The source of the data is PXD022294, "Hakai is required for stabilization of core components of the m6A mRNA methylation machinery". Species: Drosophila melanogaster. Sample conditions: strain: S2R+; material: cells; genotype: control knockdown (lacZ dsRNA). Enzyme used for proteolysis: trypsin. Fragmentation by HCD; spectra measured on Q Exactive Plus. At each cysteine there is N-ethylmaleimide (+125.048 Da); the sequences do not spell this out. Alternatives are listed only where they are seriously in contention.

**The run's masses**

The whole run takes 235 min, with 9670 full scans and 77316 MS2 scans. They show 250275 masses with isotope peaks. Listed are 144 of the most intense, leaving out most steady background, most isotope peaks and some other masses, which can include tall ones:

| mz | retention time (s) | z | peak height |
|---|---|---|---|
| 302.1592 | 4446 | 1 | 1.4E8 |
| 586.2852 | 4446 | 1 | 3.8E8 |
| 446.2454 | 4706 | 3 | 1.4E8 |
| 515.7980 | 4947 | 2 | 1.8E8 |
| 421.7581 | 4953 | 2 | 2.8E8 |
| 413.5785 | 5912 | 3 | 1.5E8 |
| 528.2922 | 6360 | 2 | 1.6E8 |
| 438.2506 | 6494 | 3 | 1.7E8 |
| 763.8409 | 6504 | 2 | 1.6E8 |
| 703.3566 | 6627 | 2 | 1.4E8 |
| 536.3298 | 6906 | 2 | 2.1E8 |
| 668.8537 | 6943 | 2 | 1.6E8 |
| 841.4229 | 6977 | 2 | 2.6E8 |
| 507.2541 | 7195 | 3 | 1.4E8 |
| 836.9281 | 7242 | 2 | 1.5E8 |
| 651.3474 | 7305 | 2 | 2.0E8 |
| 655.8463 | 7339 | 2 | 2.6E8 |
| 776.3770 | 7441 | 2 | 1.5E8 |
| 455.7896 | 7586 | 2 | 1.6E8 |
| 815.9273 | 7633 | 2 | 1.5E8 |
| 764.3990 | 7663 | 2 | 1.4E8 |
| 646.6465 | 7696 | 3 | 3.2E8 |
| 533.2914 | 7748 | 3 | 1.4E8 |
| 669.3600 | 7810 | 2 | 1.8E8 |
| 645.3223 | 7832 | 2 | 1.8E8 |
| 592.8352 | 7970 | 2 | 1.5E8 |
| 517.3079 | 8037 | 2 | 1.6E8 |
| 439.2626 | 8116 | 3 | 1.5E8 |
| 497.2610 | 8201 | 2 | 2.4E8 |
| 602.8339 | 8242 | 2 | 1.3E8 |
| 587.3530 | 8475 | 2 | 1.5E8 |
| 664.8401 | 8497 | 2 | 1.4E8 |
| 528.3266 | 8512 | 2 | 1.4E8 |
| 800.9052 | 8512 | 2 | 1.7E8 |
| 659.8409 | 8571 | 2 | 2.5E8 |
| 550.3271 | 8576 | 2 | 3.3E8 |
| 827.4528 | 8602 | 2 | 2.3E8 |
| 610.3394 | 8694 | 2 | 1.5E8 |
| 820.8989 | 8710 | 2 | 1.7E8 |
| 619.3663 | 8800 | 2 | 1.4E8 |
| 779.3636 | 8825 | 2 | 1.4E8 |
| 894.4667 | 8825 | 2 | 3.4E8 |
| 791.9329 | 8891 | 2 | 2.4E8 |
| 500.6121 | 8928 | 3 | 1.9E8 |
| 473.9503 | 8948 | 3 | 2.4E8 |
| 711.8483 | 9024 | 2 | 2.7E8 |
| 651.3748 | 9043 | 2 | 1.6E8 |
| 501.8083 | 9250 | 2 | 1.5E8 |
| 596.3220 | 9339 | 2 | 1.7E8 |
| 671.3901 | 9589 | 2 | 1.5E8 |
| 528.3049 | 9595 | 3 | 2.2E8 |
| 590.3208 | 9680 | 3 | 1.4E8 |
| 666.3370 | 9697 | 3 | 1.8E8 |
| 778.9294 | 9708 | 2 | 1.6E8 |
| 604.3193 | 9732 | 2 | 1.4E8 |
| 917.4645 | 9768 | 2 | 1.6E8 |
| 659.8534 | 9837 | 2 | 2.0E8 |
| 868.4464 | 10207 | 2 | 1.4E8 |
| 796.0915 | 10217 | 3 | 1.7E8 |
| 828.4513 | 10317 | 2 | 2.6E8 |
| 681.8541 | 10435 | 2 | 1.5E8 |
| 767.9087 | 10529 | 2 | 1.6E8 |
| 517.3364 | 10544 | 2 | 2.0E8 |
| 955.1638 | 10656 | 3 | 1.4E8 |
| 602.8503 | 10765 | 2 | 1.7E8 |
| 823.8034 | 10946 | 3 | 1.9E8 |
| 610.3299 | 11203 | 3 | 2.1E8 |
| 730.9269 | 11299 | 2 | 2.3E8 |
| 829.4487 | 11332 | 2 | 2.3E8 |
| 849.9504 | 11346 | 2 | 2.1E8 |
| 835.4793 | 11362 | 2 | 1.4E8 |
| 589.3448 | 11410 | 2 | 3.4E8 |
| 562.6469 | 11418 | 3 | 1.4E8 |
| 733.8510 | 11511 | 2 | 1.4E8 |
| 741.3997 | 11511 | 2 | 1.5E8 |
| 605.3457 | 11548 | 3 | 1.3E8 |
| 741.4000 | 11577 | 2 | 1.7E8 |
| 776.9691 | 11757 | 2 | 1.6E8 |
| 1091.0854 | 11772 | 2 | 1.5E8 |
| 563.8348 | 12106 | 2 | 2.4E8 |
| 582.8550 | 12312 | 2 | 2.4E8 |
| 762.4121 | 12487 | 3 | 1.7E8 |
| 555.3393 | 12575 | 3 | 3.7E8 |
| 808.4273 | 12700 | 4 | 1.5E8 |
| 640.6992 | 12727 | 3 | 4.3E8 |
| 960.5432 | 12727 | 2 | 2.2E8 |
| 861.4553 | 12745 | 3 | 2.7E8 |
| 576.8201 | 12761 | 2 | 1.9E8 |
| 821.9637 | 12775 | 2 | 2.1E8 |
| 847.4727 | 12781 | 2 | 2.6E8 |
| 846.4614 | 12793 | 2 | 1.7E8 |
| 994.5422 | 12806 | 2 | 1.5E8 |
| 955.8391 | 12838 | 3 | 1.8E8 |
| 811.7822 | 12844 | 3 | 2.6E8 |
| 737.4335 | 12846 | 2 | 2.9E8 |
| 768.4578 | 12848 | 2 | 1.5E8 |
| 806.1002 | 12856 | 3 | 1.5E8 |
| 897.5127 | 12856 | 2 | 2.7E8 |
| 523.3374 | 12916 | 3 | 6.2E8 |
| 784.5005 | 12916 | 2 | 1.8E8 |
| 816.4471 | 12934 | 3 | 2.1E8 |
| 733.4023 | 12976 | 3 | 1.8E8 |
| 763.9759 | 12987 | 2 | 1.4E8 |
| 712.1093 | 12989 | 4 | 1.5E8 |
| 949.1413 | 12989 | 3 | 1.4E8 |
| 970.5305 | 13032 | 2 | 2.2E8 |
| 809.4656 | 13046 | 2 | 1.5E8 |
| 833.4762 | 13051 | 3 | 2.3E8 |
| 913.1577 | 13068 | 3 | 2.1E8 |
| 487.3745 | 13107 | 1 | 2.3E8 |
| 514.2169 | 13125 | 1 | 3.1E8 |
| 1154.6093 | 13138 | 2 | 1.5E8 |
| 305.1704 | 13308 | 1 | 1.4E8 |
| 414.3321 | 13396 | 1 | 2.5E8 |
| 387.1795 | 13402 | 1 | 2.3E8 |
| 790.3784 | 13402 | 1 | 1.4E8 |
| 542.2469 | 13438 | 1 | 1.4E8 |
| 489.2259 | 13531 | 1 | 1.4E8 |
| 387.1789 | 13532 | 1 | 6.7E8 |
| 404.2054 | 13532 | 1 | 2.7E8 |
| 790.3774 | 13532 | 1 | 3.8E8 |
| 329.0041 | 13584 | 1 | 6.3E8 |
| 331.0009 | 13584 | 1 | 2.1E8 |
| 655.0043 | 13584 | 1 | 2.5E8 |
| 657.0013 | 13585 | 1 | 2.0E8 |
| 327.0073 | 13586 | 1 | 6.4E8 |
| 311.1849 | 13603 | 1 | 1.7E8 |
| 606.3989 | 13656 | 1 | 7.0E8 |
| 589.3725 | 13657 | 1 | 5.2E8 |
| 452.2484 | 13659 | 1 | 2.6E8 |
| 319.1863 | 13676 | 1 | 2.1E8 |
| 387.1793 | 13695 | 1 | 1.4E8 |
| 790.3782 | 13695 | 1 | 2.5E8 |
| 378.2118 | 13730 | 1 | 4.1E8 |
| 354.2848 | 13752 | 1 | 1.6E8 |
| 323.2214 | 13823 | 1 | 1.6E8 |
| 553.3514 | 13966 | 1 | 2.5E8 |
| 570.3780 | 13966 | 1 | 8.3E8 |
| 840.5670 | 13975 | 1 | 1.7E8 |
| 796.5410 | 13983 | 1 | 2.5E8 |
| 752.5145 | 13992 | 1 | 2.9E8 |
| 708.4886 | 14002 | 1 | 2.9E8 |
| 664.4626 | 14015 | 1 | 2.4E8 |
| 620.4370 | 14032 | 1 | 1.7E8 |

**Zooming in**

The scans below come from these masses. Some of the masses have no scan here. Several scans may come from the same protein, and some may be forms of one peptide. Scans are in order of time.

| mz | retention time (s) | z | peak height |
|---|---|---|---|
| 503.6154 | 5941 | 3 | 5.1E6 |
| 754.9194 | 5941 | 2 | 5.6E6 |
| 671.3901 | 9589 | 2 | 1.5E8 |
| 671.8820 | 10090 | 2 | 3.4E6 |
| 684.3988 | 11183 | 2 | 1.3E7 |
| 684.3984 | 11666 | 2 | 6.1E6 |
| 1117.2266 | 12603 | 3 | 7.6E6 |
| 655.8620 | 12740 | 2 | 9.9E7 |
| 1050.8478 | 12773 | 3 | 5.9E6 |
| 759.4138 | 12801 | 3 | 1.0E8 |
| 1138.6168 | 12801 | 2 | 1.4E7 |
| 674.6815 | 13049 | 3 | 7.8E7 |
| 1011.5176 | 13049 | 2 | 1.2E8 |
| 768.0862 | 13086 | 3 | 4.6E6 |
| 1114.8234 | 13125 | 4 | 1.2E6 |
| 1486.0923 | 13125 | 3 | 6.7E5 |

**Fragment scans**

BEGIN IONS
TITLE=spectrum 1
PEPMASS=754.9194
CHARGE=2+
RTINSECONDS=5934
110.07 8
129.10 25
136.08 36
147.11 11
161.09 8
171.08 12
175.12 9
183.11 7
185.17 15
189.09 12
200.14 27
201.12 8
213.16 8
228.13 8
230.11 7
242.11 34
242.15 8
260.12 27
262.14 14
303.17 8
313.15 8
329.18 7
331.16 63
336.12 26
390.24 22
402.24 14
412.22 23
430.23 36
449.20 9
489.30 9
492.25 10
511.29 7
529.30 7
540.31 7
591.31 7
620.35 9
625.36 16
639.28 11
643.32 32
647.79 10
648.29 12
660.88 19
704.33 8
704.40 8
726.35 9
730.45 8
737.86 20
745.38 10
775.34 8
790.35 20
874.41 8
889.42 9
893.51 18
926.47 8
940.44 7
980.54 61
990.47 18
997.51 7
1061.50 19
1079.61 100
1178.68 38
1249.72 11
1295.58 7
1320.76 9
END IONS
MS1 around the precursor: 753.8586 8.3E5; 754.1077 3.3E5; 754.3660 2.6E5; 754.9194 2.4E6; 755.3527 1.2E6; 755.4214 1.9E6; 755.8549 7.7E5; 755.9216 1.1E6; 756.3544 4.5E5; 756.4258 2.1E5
Matches:
#1 TSAAVVSYQLVKDK | very strong, 99%
Assigned peaks: 129.10 = y1-18; 136.08 = imm. Y; 147.11 = y1; 161.09 = a2; 171.08 = b2-18; 185.17 = internal LV-28; 189.09 = b2; 213.16 = internal LV; 230.11 = internal SAA; 242.11 = b3-18; 242.15 = internal QL; 260.12 = b3; 262.14 = y2; 303.17 = a4; 313.15 = b4-18; 329.18 = internal SAAV; 331.16 = b4; 390.24 = y3; 402.24 = a5; 412.22 = b5-18; 430.23 = b5; 489.30 = y4; 492.25 = internal SYQL; 511.29 = b6-18; 529.30 = b6; 540.31 = y9^2; 625.36 = y11^2; 660.88 = y12^2; 704.40 = y13^2; 730.45 = y6; 893.51 = y7; 980.54 = y8; 1079.61 = y9; 1178.68 = y10; 1249.72 = y11; 1320.76 = y12
Probable second peptide in the scan: GDYLATVM[Oxidation]PEGANR, 2+, precursor 755.35. Ions: 175.12 = y1; 336.12 = b3; 449.20 = b4; 643.32 = y6; 790.35 = y7; 889.42 = y8; 990.47 = y9; 1061.50 = y10

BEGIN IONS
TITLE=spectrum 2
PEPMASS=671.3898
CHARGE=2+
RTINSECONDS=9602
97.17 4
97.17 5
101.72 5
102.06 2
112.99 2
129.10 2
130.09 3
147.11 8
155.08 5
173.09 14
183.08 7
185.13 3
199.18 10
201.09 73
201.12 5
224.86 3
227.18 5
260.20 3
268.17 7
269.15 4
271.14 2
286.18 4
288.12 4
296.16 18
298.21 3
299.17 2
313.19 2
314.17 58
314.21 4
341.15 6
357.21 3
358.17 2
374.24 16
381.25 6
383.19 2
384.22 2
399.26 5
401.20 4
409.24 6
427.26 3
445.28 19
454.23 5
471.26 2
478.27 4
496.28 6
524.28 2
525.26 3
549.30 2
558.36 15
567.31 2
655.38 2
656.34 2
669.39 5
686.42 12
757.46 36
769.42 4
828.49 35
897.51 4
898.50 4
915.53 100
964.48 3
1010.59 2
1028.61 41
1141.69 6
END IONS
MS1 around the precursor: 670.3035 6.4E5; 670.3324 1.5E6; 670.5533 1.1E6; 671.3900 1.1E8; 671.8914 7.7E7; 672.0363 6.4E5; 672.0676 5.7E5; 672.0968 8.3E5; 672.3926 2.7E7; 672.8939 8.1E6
Matches:
#1 EALLSAAQLANLK | very strong, 99%
Assigned peaks: 102.06 = a1; 129.10 = y1-18; 130.09 = y1-17; 147.11 = y1; 173.09 = a2; 183.08 = b2-18; 185.13 = internal AL; 199.18 = internal LL-28; 201.09 = b2; 201.12 = internal LS; 227.18 = internal LL; 260.20 = y2; 271.14 = internal AAQ; 286.18 = a3; 296.16 = b3-18; 298.21 = internal ALL; 299.17 = internal LAN; 313.19 = internal AQL; 314.17 = b3; 314.21 = internal LLS; 357.21 = y3-17; 358.17 = internal SAAQ; 374.24 = y3; 384.22 = internal AAQL; 399.26 = a4; 409.24 = b4-18; 427.26 = b4; 445.28 = y4; 496.28 = b5-18; 558.36 = y5; 567.31 = b6-18; 669.39 = y6-17; 686.42 = y6; 757.46 = y7; 828.49 = y8; 897.51 = b9; 898.50 = y9-17; 915.53 = y9; 1028.61 = y10; 1141.69 = y11

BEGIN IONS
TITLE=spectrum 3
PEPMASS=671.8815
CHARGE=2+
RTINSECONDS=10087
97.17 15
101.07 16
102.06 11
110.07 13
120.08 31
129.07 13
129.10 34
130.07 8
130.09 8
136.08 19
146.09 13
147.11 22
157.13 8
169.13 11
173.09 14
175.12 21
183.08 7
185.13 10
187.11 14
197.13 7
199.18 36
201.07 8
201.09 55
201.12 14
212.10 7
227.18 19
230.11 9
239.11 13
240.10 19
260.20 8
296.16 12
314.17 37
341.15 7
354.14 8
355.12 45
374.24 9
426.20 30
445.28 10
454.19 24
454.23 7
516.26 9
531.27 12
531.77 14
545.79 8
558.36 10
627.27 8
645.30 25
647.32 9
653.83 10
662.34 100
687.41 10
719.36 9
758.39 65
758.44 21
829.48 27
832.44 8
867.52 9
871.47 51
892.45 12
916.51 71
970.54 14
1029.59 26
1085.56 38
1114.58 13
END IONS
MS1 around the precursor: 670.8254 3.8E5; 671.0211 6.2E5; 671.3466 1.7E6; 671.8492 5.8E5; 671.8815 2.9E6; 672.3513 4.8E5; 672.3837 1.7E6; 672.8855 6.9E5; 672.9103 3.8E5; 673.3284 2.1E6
Against scan 2, this peptide measures about 0.98 Da heavier. Shared peaks include that scan's b2, b3, y1, y2, y3, y4 and y5. Moved by the same mass: scan 2's y6 to 687.41, y7 to 758.44, y8 to 829.48, y9 to 916.51, y10 to 1029.59.
Matches:
#1 EALLSAAQ[Deamidated]LANLK | very strong, 99%
Assigned peaks: 102.06 = a1; 129.10 = y1-18; 130.09 = y1-17; 147.11 = y1; 173.09 = a2; 183.08 = b2-18; 201.09 = b2; 212.10 = internal SAA-18; 230.11 = internal SAA; 260.20 = y2; 296.16 = b3-18; 314.17 = b3; 374.24 = y3; 445.28 = y4; 558.36 = y5; 687.41 = y6; 758.44 = y7; 829.48 = y8; 916.51 = y9; 1029.59 = y10

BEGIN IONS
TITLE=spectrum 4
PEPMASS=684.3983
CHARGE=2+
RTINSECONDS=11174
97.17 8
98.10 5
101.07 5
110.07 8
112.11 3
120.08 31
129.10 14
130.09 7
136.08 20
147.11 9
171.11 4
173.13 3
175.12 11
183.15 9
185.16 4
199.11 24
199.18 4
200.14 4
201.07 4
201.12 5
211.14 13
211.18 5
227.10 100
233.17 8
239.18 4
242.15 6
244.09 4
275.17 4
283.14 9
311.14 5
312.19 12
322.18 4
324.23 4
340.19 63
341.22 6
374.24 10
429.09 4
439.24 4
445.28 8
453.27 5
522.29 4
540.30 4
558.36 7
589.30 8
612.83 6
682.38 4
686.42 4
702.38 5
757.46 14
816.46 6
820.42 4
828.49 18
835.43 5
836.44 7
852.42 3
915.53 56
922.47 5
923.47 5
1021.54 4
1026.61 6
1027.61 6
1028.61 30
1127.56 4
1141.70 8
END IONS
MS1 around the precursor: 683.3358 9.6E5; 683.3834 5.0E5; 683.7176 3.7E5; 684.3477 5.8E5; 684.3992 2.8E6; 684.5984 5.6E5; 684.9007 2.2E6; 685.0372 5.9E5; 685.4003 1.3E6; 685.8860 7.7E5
Relative to scan 2, the neutral mass is about 26.02 Da heavier. The peaks in common include scan 2's y4, y5, y6, y7, y8, y9, y10 and y11. Moved by the same mass: scan 2's b2 to 227.10, b3 to 340.19, b4 to 453.27.
Matches:
#1 [Delta:H(2)C(2)]-EALLSAAQLANLK | strong, 90%
Assigned peaks: 101.07 = imm. Q; 129.10 = y1-18; 130.09 = y1-17; 147.11 = y1; 173.13 = internal LS-28; 199.11 = a2; 201.12 = internal LS; 227.10 = b2; 242.15 = internal QL; 312.19 = a3; 322.18 = b3-18; 340.19 = b3; 374.24 = y3; 445.28 = y4; 453.27 = b4; 522.29 = b5-18; 540.30 = b5; 558.36 = y5; 682.38 = b7; 686.42 = y6; 757.46 = y7; 828.49 = y8; 915.53 = y9; 1028.61 = y10; 1141.70 = y11

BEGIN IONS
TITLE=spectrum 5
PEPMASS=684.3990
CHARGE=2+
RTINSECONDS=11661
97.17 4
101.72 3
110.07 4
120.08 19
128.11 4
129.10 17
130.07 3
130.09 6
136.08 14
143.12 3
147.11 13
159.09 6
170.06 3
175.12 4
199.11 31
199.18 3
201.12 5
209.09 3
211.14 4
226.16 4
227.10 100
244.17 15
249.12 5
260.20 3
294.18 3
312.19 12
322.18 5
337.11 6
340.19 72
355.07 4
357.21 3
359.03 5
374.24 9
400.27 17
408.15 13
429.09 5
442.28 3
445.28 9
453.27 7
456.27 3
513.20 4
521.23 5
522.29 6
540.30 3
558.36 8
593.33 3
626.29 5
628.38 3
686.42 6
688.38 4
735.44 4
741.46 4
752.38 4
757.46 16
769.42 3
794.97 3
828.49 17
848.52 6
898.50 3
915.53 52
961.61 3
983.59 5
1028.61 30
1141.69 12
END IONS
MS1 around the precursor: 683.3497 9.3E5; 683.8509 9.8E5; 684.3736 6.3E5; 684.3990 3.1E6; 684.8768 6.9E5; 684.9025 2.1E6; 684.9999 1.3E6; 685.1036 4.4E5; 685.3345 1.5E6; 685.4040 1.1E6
The same precursor as scan 4, but 8 min later. The peaks in common include scan 4's y4, y5, y6, y7, y8, y9, y10 and y11.
Matches:
#1 [Delta:H(2)C(2)]-EALLSAAQLANLK | strong, 85%
#2 something else | very weak, 15%
Assigned peaks: 129.10 = y1-18; 130.09 = y1-17; 147.11 = y1; 199.11 = a2; 201.12 = internal LS; 209.09 = b2-18; 227.10 = b2; 260.20 = y2; 312.19 = a3; 322.18 = b3-18; 340.19 = b3; 357.21 = y3-17; 374.24 = y3; 445.28 = y4; 453.27 = b4; 522.29 = b5-18; 540.30 = b5; 558.36 = y5; 593.33 = b6-18; 686.42 = y6; 757.46 = y7; 828.49 = y8; 898.50 = y9-17; 915.53 = y9; 1028.61 = y10; 1141.69 = y11

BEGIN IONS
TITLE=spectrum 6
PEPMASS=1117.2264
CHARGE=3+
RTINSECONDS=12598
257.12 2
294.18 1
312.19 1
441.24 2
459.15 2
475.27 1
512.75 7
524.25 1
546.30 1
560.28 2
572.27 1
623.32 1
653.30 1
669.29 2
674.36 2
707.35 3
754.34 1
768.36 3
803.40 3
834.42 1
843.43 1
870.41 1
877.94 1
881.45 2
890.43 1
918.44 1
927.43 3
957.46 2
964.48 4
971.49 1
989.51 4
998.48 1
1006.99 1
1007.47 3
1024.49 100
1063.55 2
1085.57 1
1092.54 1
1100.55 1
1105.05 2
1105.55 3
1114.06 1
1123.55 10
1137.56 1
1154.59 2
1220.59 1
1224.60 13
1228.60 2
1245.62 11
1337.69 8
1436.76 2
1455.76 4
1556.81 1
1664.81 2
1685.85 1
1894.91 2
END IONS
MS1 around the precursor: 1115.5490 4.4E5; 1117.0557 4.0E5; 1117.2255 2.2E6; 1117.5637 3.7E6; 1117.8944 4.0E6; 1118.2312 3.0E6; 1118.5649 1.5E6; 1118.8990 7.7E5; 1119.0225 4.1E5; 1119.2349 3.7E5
Matches:
#1 AKQFAQESVQQPITECVLTVPGYFGQAER | very strong, 99%
Assigned peaks: 257.12 = internal QQ; 294.18 = internal PIT-18; 312.19 = internal PIT; 441.24 = internal PITE; 459.15 = internal TEC; 475.27 = b4; 512.75 = y9^2; 546.30 = b5; 560.28 = y5; 623.32 = b11^2; 669.29 = internal PITEC; 674.36 = b6; 707.35 = y6; 768.36 = internal PITECV; 803.40 = b7; 834.42 = b15-18^2; 843.43 = b15^2; 870.41 = y7; 890.43 = b8; 927.43 = y8; 957.46 = b16^2; 971.49 = b9-18; 989.51 = b9; 998.48 = b17-17^2; 1006.99 = b17^2; 1024.49 = y9; 1105.05 = b19-18^2; 1105.55 = y10-18; 1114.06 = b19^2; 1123.55 = y10; 1154.59 = b20-18^2; 1224.60 = y11; 1228.60 = b11-17; 1245.62 = b11; 1337.69 = y12; 1436.76 = y13; 1455.76 = b13; 1556.81 = b14; 1664.81 = y14; 1685.85 = b15; 1894.91 = y16

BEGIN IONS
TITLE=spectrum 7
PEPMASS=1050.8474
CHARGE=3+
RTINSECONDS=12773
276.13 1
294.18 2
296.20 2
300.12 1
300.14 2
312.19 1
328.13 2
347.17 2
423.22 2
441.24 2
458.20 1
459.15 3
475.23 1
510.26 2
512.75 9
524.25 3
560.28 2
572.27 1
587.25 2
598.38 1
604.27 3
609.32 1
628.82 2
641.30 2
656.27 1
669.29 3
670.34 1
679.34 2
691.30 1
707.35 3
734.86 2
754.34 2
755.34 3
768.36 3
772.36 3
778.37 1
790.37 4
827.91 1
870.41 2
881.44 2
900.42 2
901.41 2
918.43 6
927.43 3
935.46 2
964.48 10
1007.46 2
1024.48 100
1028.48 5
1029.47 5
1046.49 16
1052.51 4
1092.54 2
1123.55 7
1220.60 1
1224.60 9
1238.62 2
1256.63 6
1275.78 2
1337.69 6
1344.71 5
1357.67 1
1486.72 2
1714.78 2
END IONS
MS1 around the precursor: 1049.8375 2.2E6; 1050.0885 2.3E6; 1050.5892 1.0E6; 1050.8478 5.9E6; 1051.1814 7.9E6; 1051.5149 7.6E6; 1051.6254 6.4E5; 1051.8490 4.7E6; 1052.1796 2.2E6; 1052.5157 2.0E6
Relative to scan 6, this peptide measures about 199.14 Da lighter. The peaks in common include scan 6's y6, y7, y8, y9, y9^2, y10, y11 and y12. Moved by the same mass: that scan's b4 to 276.13 (b2 here), b5 to 347.17 (b3 here), b6 to 475.23 (b4 here), b7 to 604.27 (b5 here), b8 to 691.30 (b6 here).
Matches:
#1 QFAQESVQQPITECVLTVPGYFGQAER | very strong, 99%
Assigned peaks: 276.13 = b2; 294.18 = internal PIT-18; 300.14 = internal CV-28; 312.19 = internal PIT; 328.13 = internal CV; 347.17 = b3; 441.24 = internal PITE; 458.20 = b4-17; 459.15 = internal TEC; 475.23 = b4; 512.75 = y9^2; 560.28 = y5; 587.25 = b5-17; 604.27 = b5; 669.29 = internal PITEC; 691.30 = b6; 707.35 = y6; 768.36 = internal PITECV; 772.36 = b7-18; 790.37 = b7; 870.41 = y7; 900.42 = b8-18; 901.41 = b8-17; 918.43 = b8; 927.43 = y8; 935.46 = y24^3; 1007.46 = y9-17; 1024.48 = y9; 1028.48 = b9-18; 1029.47 = b9-17; 1046.49 = b9; 1123.55 = y10; 1224.60 = y11; 1238.62 = b11-18; 1256.63 = b11; 1337.69 = y12; 1357.67 = b12; 1486.72 = b13; 1714.78 = b14

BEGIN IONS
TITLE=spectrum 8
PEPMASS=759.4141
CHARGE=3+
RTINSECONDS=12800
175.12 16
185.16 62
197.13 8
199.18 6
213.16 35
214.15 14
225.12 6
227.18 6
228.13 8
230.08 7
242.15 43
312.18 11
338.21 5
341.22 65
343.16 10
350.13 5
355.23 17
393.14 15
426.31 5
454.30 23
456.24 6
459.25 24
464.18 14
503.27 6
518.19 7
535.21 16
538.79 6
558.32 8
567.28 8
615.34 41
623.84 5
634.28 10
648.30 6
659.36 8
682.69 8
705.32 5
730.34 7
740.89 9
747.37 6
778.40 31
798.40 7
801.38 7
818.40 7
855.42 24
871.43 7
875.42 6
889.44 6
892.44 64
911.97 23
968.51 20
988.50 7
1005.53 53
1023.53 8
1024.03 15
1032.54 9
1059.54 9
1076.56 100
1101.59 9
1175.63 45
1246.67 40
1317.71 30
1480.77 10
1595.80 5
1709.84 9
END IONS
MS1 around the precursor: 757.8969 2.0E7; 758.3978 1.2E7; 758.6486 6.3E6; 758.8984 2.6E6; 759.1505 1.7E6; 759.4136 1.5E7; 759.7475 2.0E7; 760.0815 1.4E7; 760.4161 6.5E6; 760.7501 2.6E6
Matches:
#1 VLQLINDYAAVALNYGVFHR | very strong, 99%
Assigned peaks: 175.12 = y1; 185.16 = a2; 199.18 = internal LI-28; 213.16 = b2; 214.15 = internal LQ-28; 227.18 = internal LI; 228.13 = internal IN; 230.08 = internal ND; 242.15 = internal LQ; 312.18 = y2; 341.22 = b3; 343.16 = internal IND; 350.13 = internal DYA; 355.23 = internal LQL; 393.14 = internal NDY; 426.31 = a4; 454.30 = b4; 456.24 = internal LIND; 459.25 = y3; 464.18 = internal NDYA; 503.27 = y8^2; 538.79 = y9^2; 558.32 = y4; 615.34 = y5; 623.84 = y11^2; 659.36 = y12^2; 740.89 = y13^2; 778.40 = y6; 798.40 = y14^2; 855.42 = y15^2; 875.42 = y7-17; 892.44 = y7; 911.97 = y16^2; 968.51 = y17^2; 988.50 = y8-17; 1005.53 = y8; 1023.53 = y18-18^2; 1024.03 = y18-17^2; 1032.54 = y18^2; 1059.54 = y9-17; 1076.56 = y9; 1101.59 = b10; 1175.63 = y10; 1246.67 = y11; 1317.71 = y12; 1480.77 = y13; 1595.80 = y14; 1709.84 = y15

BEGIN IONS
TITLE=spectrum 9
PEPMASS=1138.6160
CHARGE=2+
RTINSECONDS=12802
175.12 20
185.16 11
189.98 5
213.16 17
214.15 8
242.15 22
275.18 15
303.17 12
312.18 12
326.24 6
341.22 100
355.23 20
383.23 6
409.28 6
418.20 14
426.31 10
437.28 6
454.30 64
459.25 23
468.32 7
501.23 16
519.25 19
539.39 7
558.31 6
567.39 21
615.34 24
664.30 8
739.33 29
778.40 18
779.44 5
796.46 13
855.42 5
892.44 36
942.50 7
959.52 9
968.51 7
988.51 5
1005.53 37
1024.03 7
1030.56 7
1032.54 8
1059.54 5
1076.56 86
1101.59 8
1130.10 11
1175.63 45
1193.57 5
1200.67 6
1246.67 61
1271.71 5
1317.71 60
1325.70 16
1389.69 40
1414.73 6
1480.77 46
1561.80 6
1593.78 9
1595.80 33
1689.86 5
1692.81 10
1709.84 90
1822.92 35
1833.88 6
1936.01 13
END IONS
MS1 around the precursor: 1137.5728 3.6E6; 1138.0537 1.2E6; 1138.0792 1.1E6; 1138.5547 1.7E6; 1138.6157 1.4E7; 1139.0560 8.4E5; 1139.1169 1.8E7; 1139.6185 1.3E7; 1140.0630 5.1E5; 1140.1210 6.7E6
The same neutral mass as scan 8, at another charge and at about the same time. Shared peaks include that scan's y11, y12, y13, y14, y15, y15^2, y17^2 and y18^2.
Matches:
#1 VLQLINDYAAVALNYGVFHR | very strong, 99%
Assigned peaks: 175.12 = y1; 185.16 = a2; 213.16 = b2; 214.15 = internal LQ-28; 242.15 = internal LQ; 312.18 = y2; 341.22 = b3; 355.23 = internal LQL; 426.31 = a4; 437.28 = b4-17; 454.30 = b4; 459.25 = y3; 468.32 = internal LQLI; 539.39 = a5; 558.31 = y4; 567.39 = b5; 615.34 = y5; 778.40 = y6; 796.46 = b7; 855.42 = y15^2; 892.44 = y7; 942.50 = b8-17; 959.52 = b8; 968.51 = y17^2; 988.51 = y8-17; 1005.53 = y8; 1024.03 = y18-17^2; 1030.56 = b9; 1032.54 = y18^2; 1059.54 = y9-17; 1076.56 = y9; 1101.59 = b10; 1130.10 = precursor-17^2; 1175.63 = y10; 1200.67 = b11; 1246.67 = y11; 1271.71 = b12; 1317.71 = y12; 1480.77 = y13; 1595.80 = y14; 1692.81 = y15-17; 1709.84 = y15; 1822.92 = y16; 1936.01 = y17

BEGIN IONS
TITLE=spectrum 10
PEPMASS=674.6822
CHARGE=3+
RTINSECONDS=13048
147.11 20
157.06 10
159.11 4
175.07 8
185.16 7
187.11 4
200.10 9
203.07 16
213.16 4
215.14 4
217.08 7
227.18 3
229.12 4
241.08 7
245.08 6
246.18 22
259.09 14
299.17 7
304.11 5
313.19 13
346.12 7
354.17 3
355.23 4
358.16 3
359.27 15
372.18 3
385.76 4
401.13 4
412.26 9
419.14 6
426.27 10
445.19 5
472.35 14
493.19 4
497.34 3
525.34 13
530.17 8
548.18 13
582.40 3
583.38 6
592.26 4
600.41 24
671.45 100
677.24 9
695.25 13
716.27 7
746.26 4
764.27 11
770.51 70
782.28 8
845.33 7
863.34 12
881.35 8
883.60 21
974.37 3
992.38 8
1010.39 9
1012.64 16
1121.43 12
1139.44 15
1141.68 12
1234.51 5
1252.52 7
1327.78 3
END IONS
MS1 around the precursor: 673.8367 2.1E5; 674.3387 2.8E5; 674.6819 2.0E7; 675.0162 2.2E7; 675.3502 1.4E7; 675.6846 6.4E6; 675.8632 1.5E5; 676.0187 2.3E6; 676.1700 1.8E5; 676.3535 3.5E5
Matches:
#1 SDTDEFSVEELVAQLLVK | very strong, 99%
Assigned peaks: 147.11 = y1; 159.11 = internal SV-28; 175.07 = a2; 185.16 = internal LV-28; 187.11 = internal SV; 200.10 = internal AQ; 203.07 = b2; 213.16 = internal LV; 217.08 = internal DT; 227.18 = internal LL; 229.12 = internal VE; 241.08 = internal EE-18; 245.08 = internal DE; 246.18 = y2; 259.09 = internal EE; 299.17 = internal VAQ; 304.11 = b3; 313.19 = internal AQL; 346.12 = internal TDE; 354.17 = internal EEL-18; 355.23 = internal QLL; 358.16 = internal VEE; 359.27 = y3; 372.18 = internal EEL; 385.76 = y7^2; 401.13 = b4-18; 412.26 = internal LVAQ; 419.14 = b4; 426.27 = internal AQLL; 445.19 = internal SVEE; 472.35 = y4; 493.19 = internal TDEF; 530.17 = b5-18; 548.18 = b5; 583.38 = y5-17; 600.41 = y5; 671.45 = y6; 677.24 = b6-18; 695.25 = b6; 764.27 = b7-18; 770.51 = y7; 782.28 = b7; 863.34 = b8-18; 881.35 = b8; 883.60 = y8; 992.38 = b9-18; 1010.39 = b9; 1012.64 = y9; 1121.43 = b10-18; 1139.44 = b10; 1141.68 = y10; 1234.51 = b11-18; 1252.52 = b11; 1327.78 = y12

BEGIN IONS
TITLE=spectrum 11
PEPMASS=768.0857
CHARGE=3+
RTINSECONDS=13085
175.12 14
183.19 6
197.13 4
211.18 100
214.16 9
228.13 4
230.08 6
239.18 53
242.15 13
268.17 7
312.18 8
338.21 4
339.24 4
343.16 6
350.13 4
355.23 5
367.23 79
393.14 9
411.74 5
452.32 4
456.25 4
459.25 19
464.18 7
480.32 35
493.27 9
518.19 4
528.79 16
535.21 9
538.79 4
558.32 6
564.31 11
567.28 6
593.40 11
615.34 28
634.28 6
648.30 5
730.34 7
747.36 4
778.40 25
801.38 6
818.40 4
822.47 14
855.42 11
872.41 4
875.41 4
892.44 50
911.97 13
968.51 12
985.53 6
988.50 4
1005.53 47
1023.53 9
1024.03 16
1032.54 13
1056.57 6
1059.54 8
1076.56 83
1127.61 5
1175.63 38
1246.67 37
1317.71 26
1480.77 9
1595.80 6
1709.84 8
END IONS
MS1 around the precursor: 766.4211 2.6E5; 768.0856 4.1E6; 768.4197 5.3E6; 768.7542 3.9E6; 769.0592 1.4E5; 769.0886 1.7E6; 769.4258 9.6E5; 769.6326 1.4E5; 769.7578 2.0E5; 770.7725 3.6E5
Relative to scan 8, the neutral mass is about 26.01 Da heavier. Recurring here: scan 8's y12, y13, y14, y15, y15^2, y16^2, y17^2 and y18^2. Moved by the same mass: that scan's b2 to 239.18, b3 to 367.23, b4 to 480.32, b10 to 1127.61.
Matches:
#1 [Delta:H(2)C(2)]-VLQLINDYAAVALNYGVFHR | moderate, 80%
#2 something else | very weak, 20%
Assigned peaks: 175.12 = y1; 211.18 = a2; 214.16 = internal LQ-28; 228.13 = internal IN; 230.08 = internal ND; 239.18 = b2; 242.15 = internal LQ; 312.18 = y2; 339.24 = a3; 343.16 = internal IND; 350.13 = internal DYA; 355.23 = internal LQL; 367.23 = b3; 393.14 = internal NDY; 452.32 = a4; 456.25 = internal LIND; 459.25 = y3; 464.18 = internal NDYA; 480.32 = b4; 538.79 = y9^2; 558.32 = y4; 593.40 = b5; 615.34 = y5; 778.40 = y6; 822.47 = b7; 855.42 = y15^2; 875.41 = y7-17; 892.44 = y7; 911.97 = y16^2; 968.51 = y17^2; 985.53 = b8; 988.50 = y8-17; 1005.53 = y8; 1023.53 = y18-18^2; 1024.03 = y18-17^2; 1032.54 = y18^2; 1056.57 = b9; 1059.54 = y9-17; 1076.56 = y9; 1127.61 = b10; 1175.63 = y10; 1246.67 = y11; 1317.71 = y12; 1480.77 = y13; 1595.80 = y14; 1709.84 = y15

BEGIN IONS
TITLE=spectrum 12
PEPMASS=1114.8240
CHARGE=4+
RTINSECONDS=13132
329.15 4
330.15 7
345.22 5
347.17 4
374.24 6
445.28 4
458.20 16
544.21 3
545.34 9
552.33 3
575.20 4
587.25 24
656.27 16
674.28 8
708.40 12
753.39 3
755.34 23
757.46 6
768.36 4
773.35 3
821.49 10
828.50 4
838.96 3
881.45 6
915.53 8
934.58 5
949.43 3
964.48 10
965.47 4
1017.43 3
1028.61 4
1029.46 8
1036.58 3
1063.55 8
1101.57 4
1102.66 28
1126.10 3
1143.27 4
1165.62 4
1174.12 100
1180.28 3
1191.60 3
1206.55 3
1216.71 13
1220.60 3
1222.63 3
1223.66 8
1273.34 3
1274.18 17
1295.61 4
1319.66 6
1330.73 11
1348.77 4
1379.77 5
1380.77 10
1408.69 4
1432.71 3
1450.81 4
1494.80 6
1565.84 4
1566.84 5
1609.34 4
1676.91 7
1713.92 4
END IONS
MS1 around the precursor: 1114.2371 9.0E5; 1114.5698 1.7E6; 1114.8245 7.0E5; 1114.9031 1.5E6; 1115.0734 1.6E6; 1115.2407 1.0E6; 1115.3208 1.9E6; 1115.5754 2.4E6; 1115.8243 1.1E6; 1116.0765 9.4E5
Relative to scan 2, this peptide measures about 3114.50 Da heavier. Shared peaks include scan 2's y3, y4, y7, y8, y9 and y10.
Matches:
#1 [Gln->pyro-Glu]-QFAQESVQQPITECVLTVPGYFGQAEREALLSAAQLANLK | strong, 90%
Assigned peaks: 329.15 = internal AQE; 330.15 = b3; 347.17 = internal FAQ; 374.24 = y3; 445.28 = y4; 458.20 = b4; 587.25 = b5; 656.27 = b6-18; 674.28 = b6; 755.34 = b7-18; 757.46 = y7; 768.36 = internal PITECV; 773.35 = b7; 828.50 = y8; 915.53 = y9; 1028.61 = y10; 1029.46 = b9; 1143.27 = y31^3; 1165.62 = y22-17^2; 1174.12 = y22^2; 1223.66 = y23^2; 1274.18 = y24^2; 1330.73 = y25^2; 1609.34 = y29^2

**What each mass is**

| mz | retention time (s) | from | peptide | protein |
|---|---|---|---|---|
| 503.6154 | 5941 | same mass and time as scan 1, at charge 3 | TSAAVVSYQLVKDK | Grp170 |
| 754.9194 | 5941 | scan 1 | TSAAVVSYQLVKDK | Grp170 |
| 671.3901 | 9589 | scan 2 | EALLSAAQLANLK | Grp170 |
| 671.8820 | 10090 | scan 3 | EALLSAAQ[Deamidated]LANLK | Grp170 |
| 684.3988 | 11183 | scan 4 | [Delta:H(2)C(2)]-EALLSAAQLANLK | Grp170 |
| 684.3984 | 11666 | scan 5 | [Delta:H(2)C(2)]-EALLSAAQLANLK | Grp170 |
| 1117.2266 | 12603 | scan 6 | AKQFAQESVQQPITECVLTVPGYFGQAER | Grp170 |
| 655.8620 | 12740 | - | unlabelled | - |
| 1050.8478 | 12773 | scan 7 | QFAQESVQQPITECVLTVPGYFGQAER | Grp170 |
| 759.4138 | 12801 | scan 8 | VLQLINDYAAVALNYGVFHR | Grp170 |
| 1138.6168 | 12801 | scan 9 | VLQLINDYAAVALNYGVFHR | Grp170 |
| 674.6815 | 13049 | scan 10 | SDTDEFSVEELVAQLLVK | Grp170 |
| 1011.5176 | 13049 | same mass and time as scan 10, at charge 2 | SDTDEFSVEELVAQLLVK | Grp170 |
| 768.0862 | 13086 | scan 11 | [Delta:H(2)C(2)]-VLQLINDYAAVALNYGVFHR (uncertain) | Grp170, if the peptide is right |
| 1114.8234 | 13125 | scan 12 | [Gln->pyro-Glu]-QFAQESVQQPITECVLTVPGYFGQAEREALLSAAQLANLK | Grp170 |
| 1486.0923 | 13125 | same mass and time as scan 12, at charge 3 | [Gln->pyro-Glu]-QFAQESVQQPITECVLTVPGYFGQAEREALLSAAQLANLK | Grp170 |

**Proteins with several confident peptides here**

- Scans 1, 2, 3, 4, 5, 6, 7, 8, 9, 10 and 12: 7 peptides of Hypoxia up-regulated protein 1 (Grp170, O46067). These scans cover residues 126-205 and 225-238 of its 923 residues. Scan 11 may belong here too.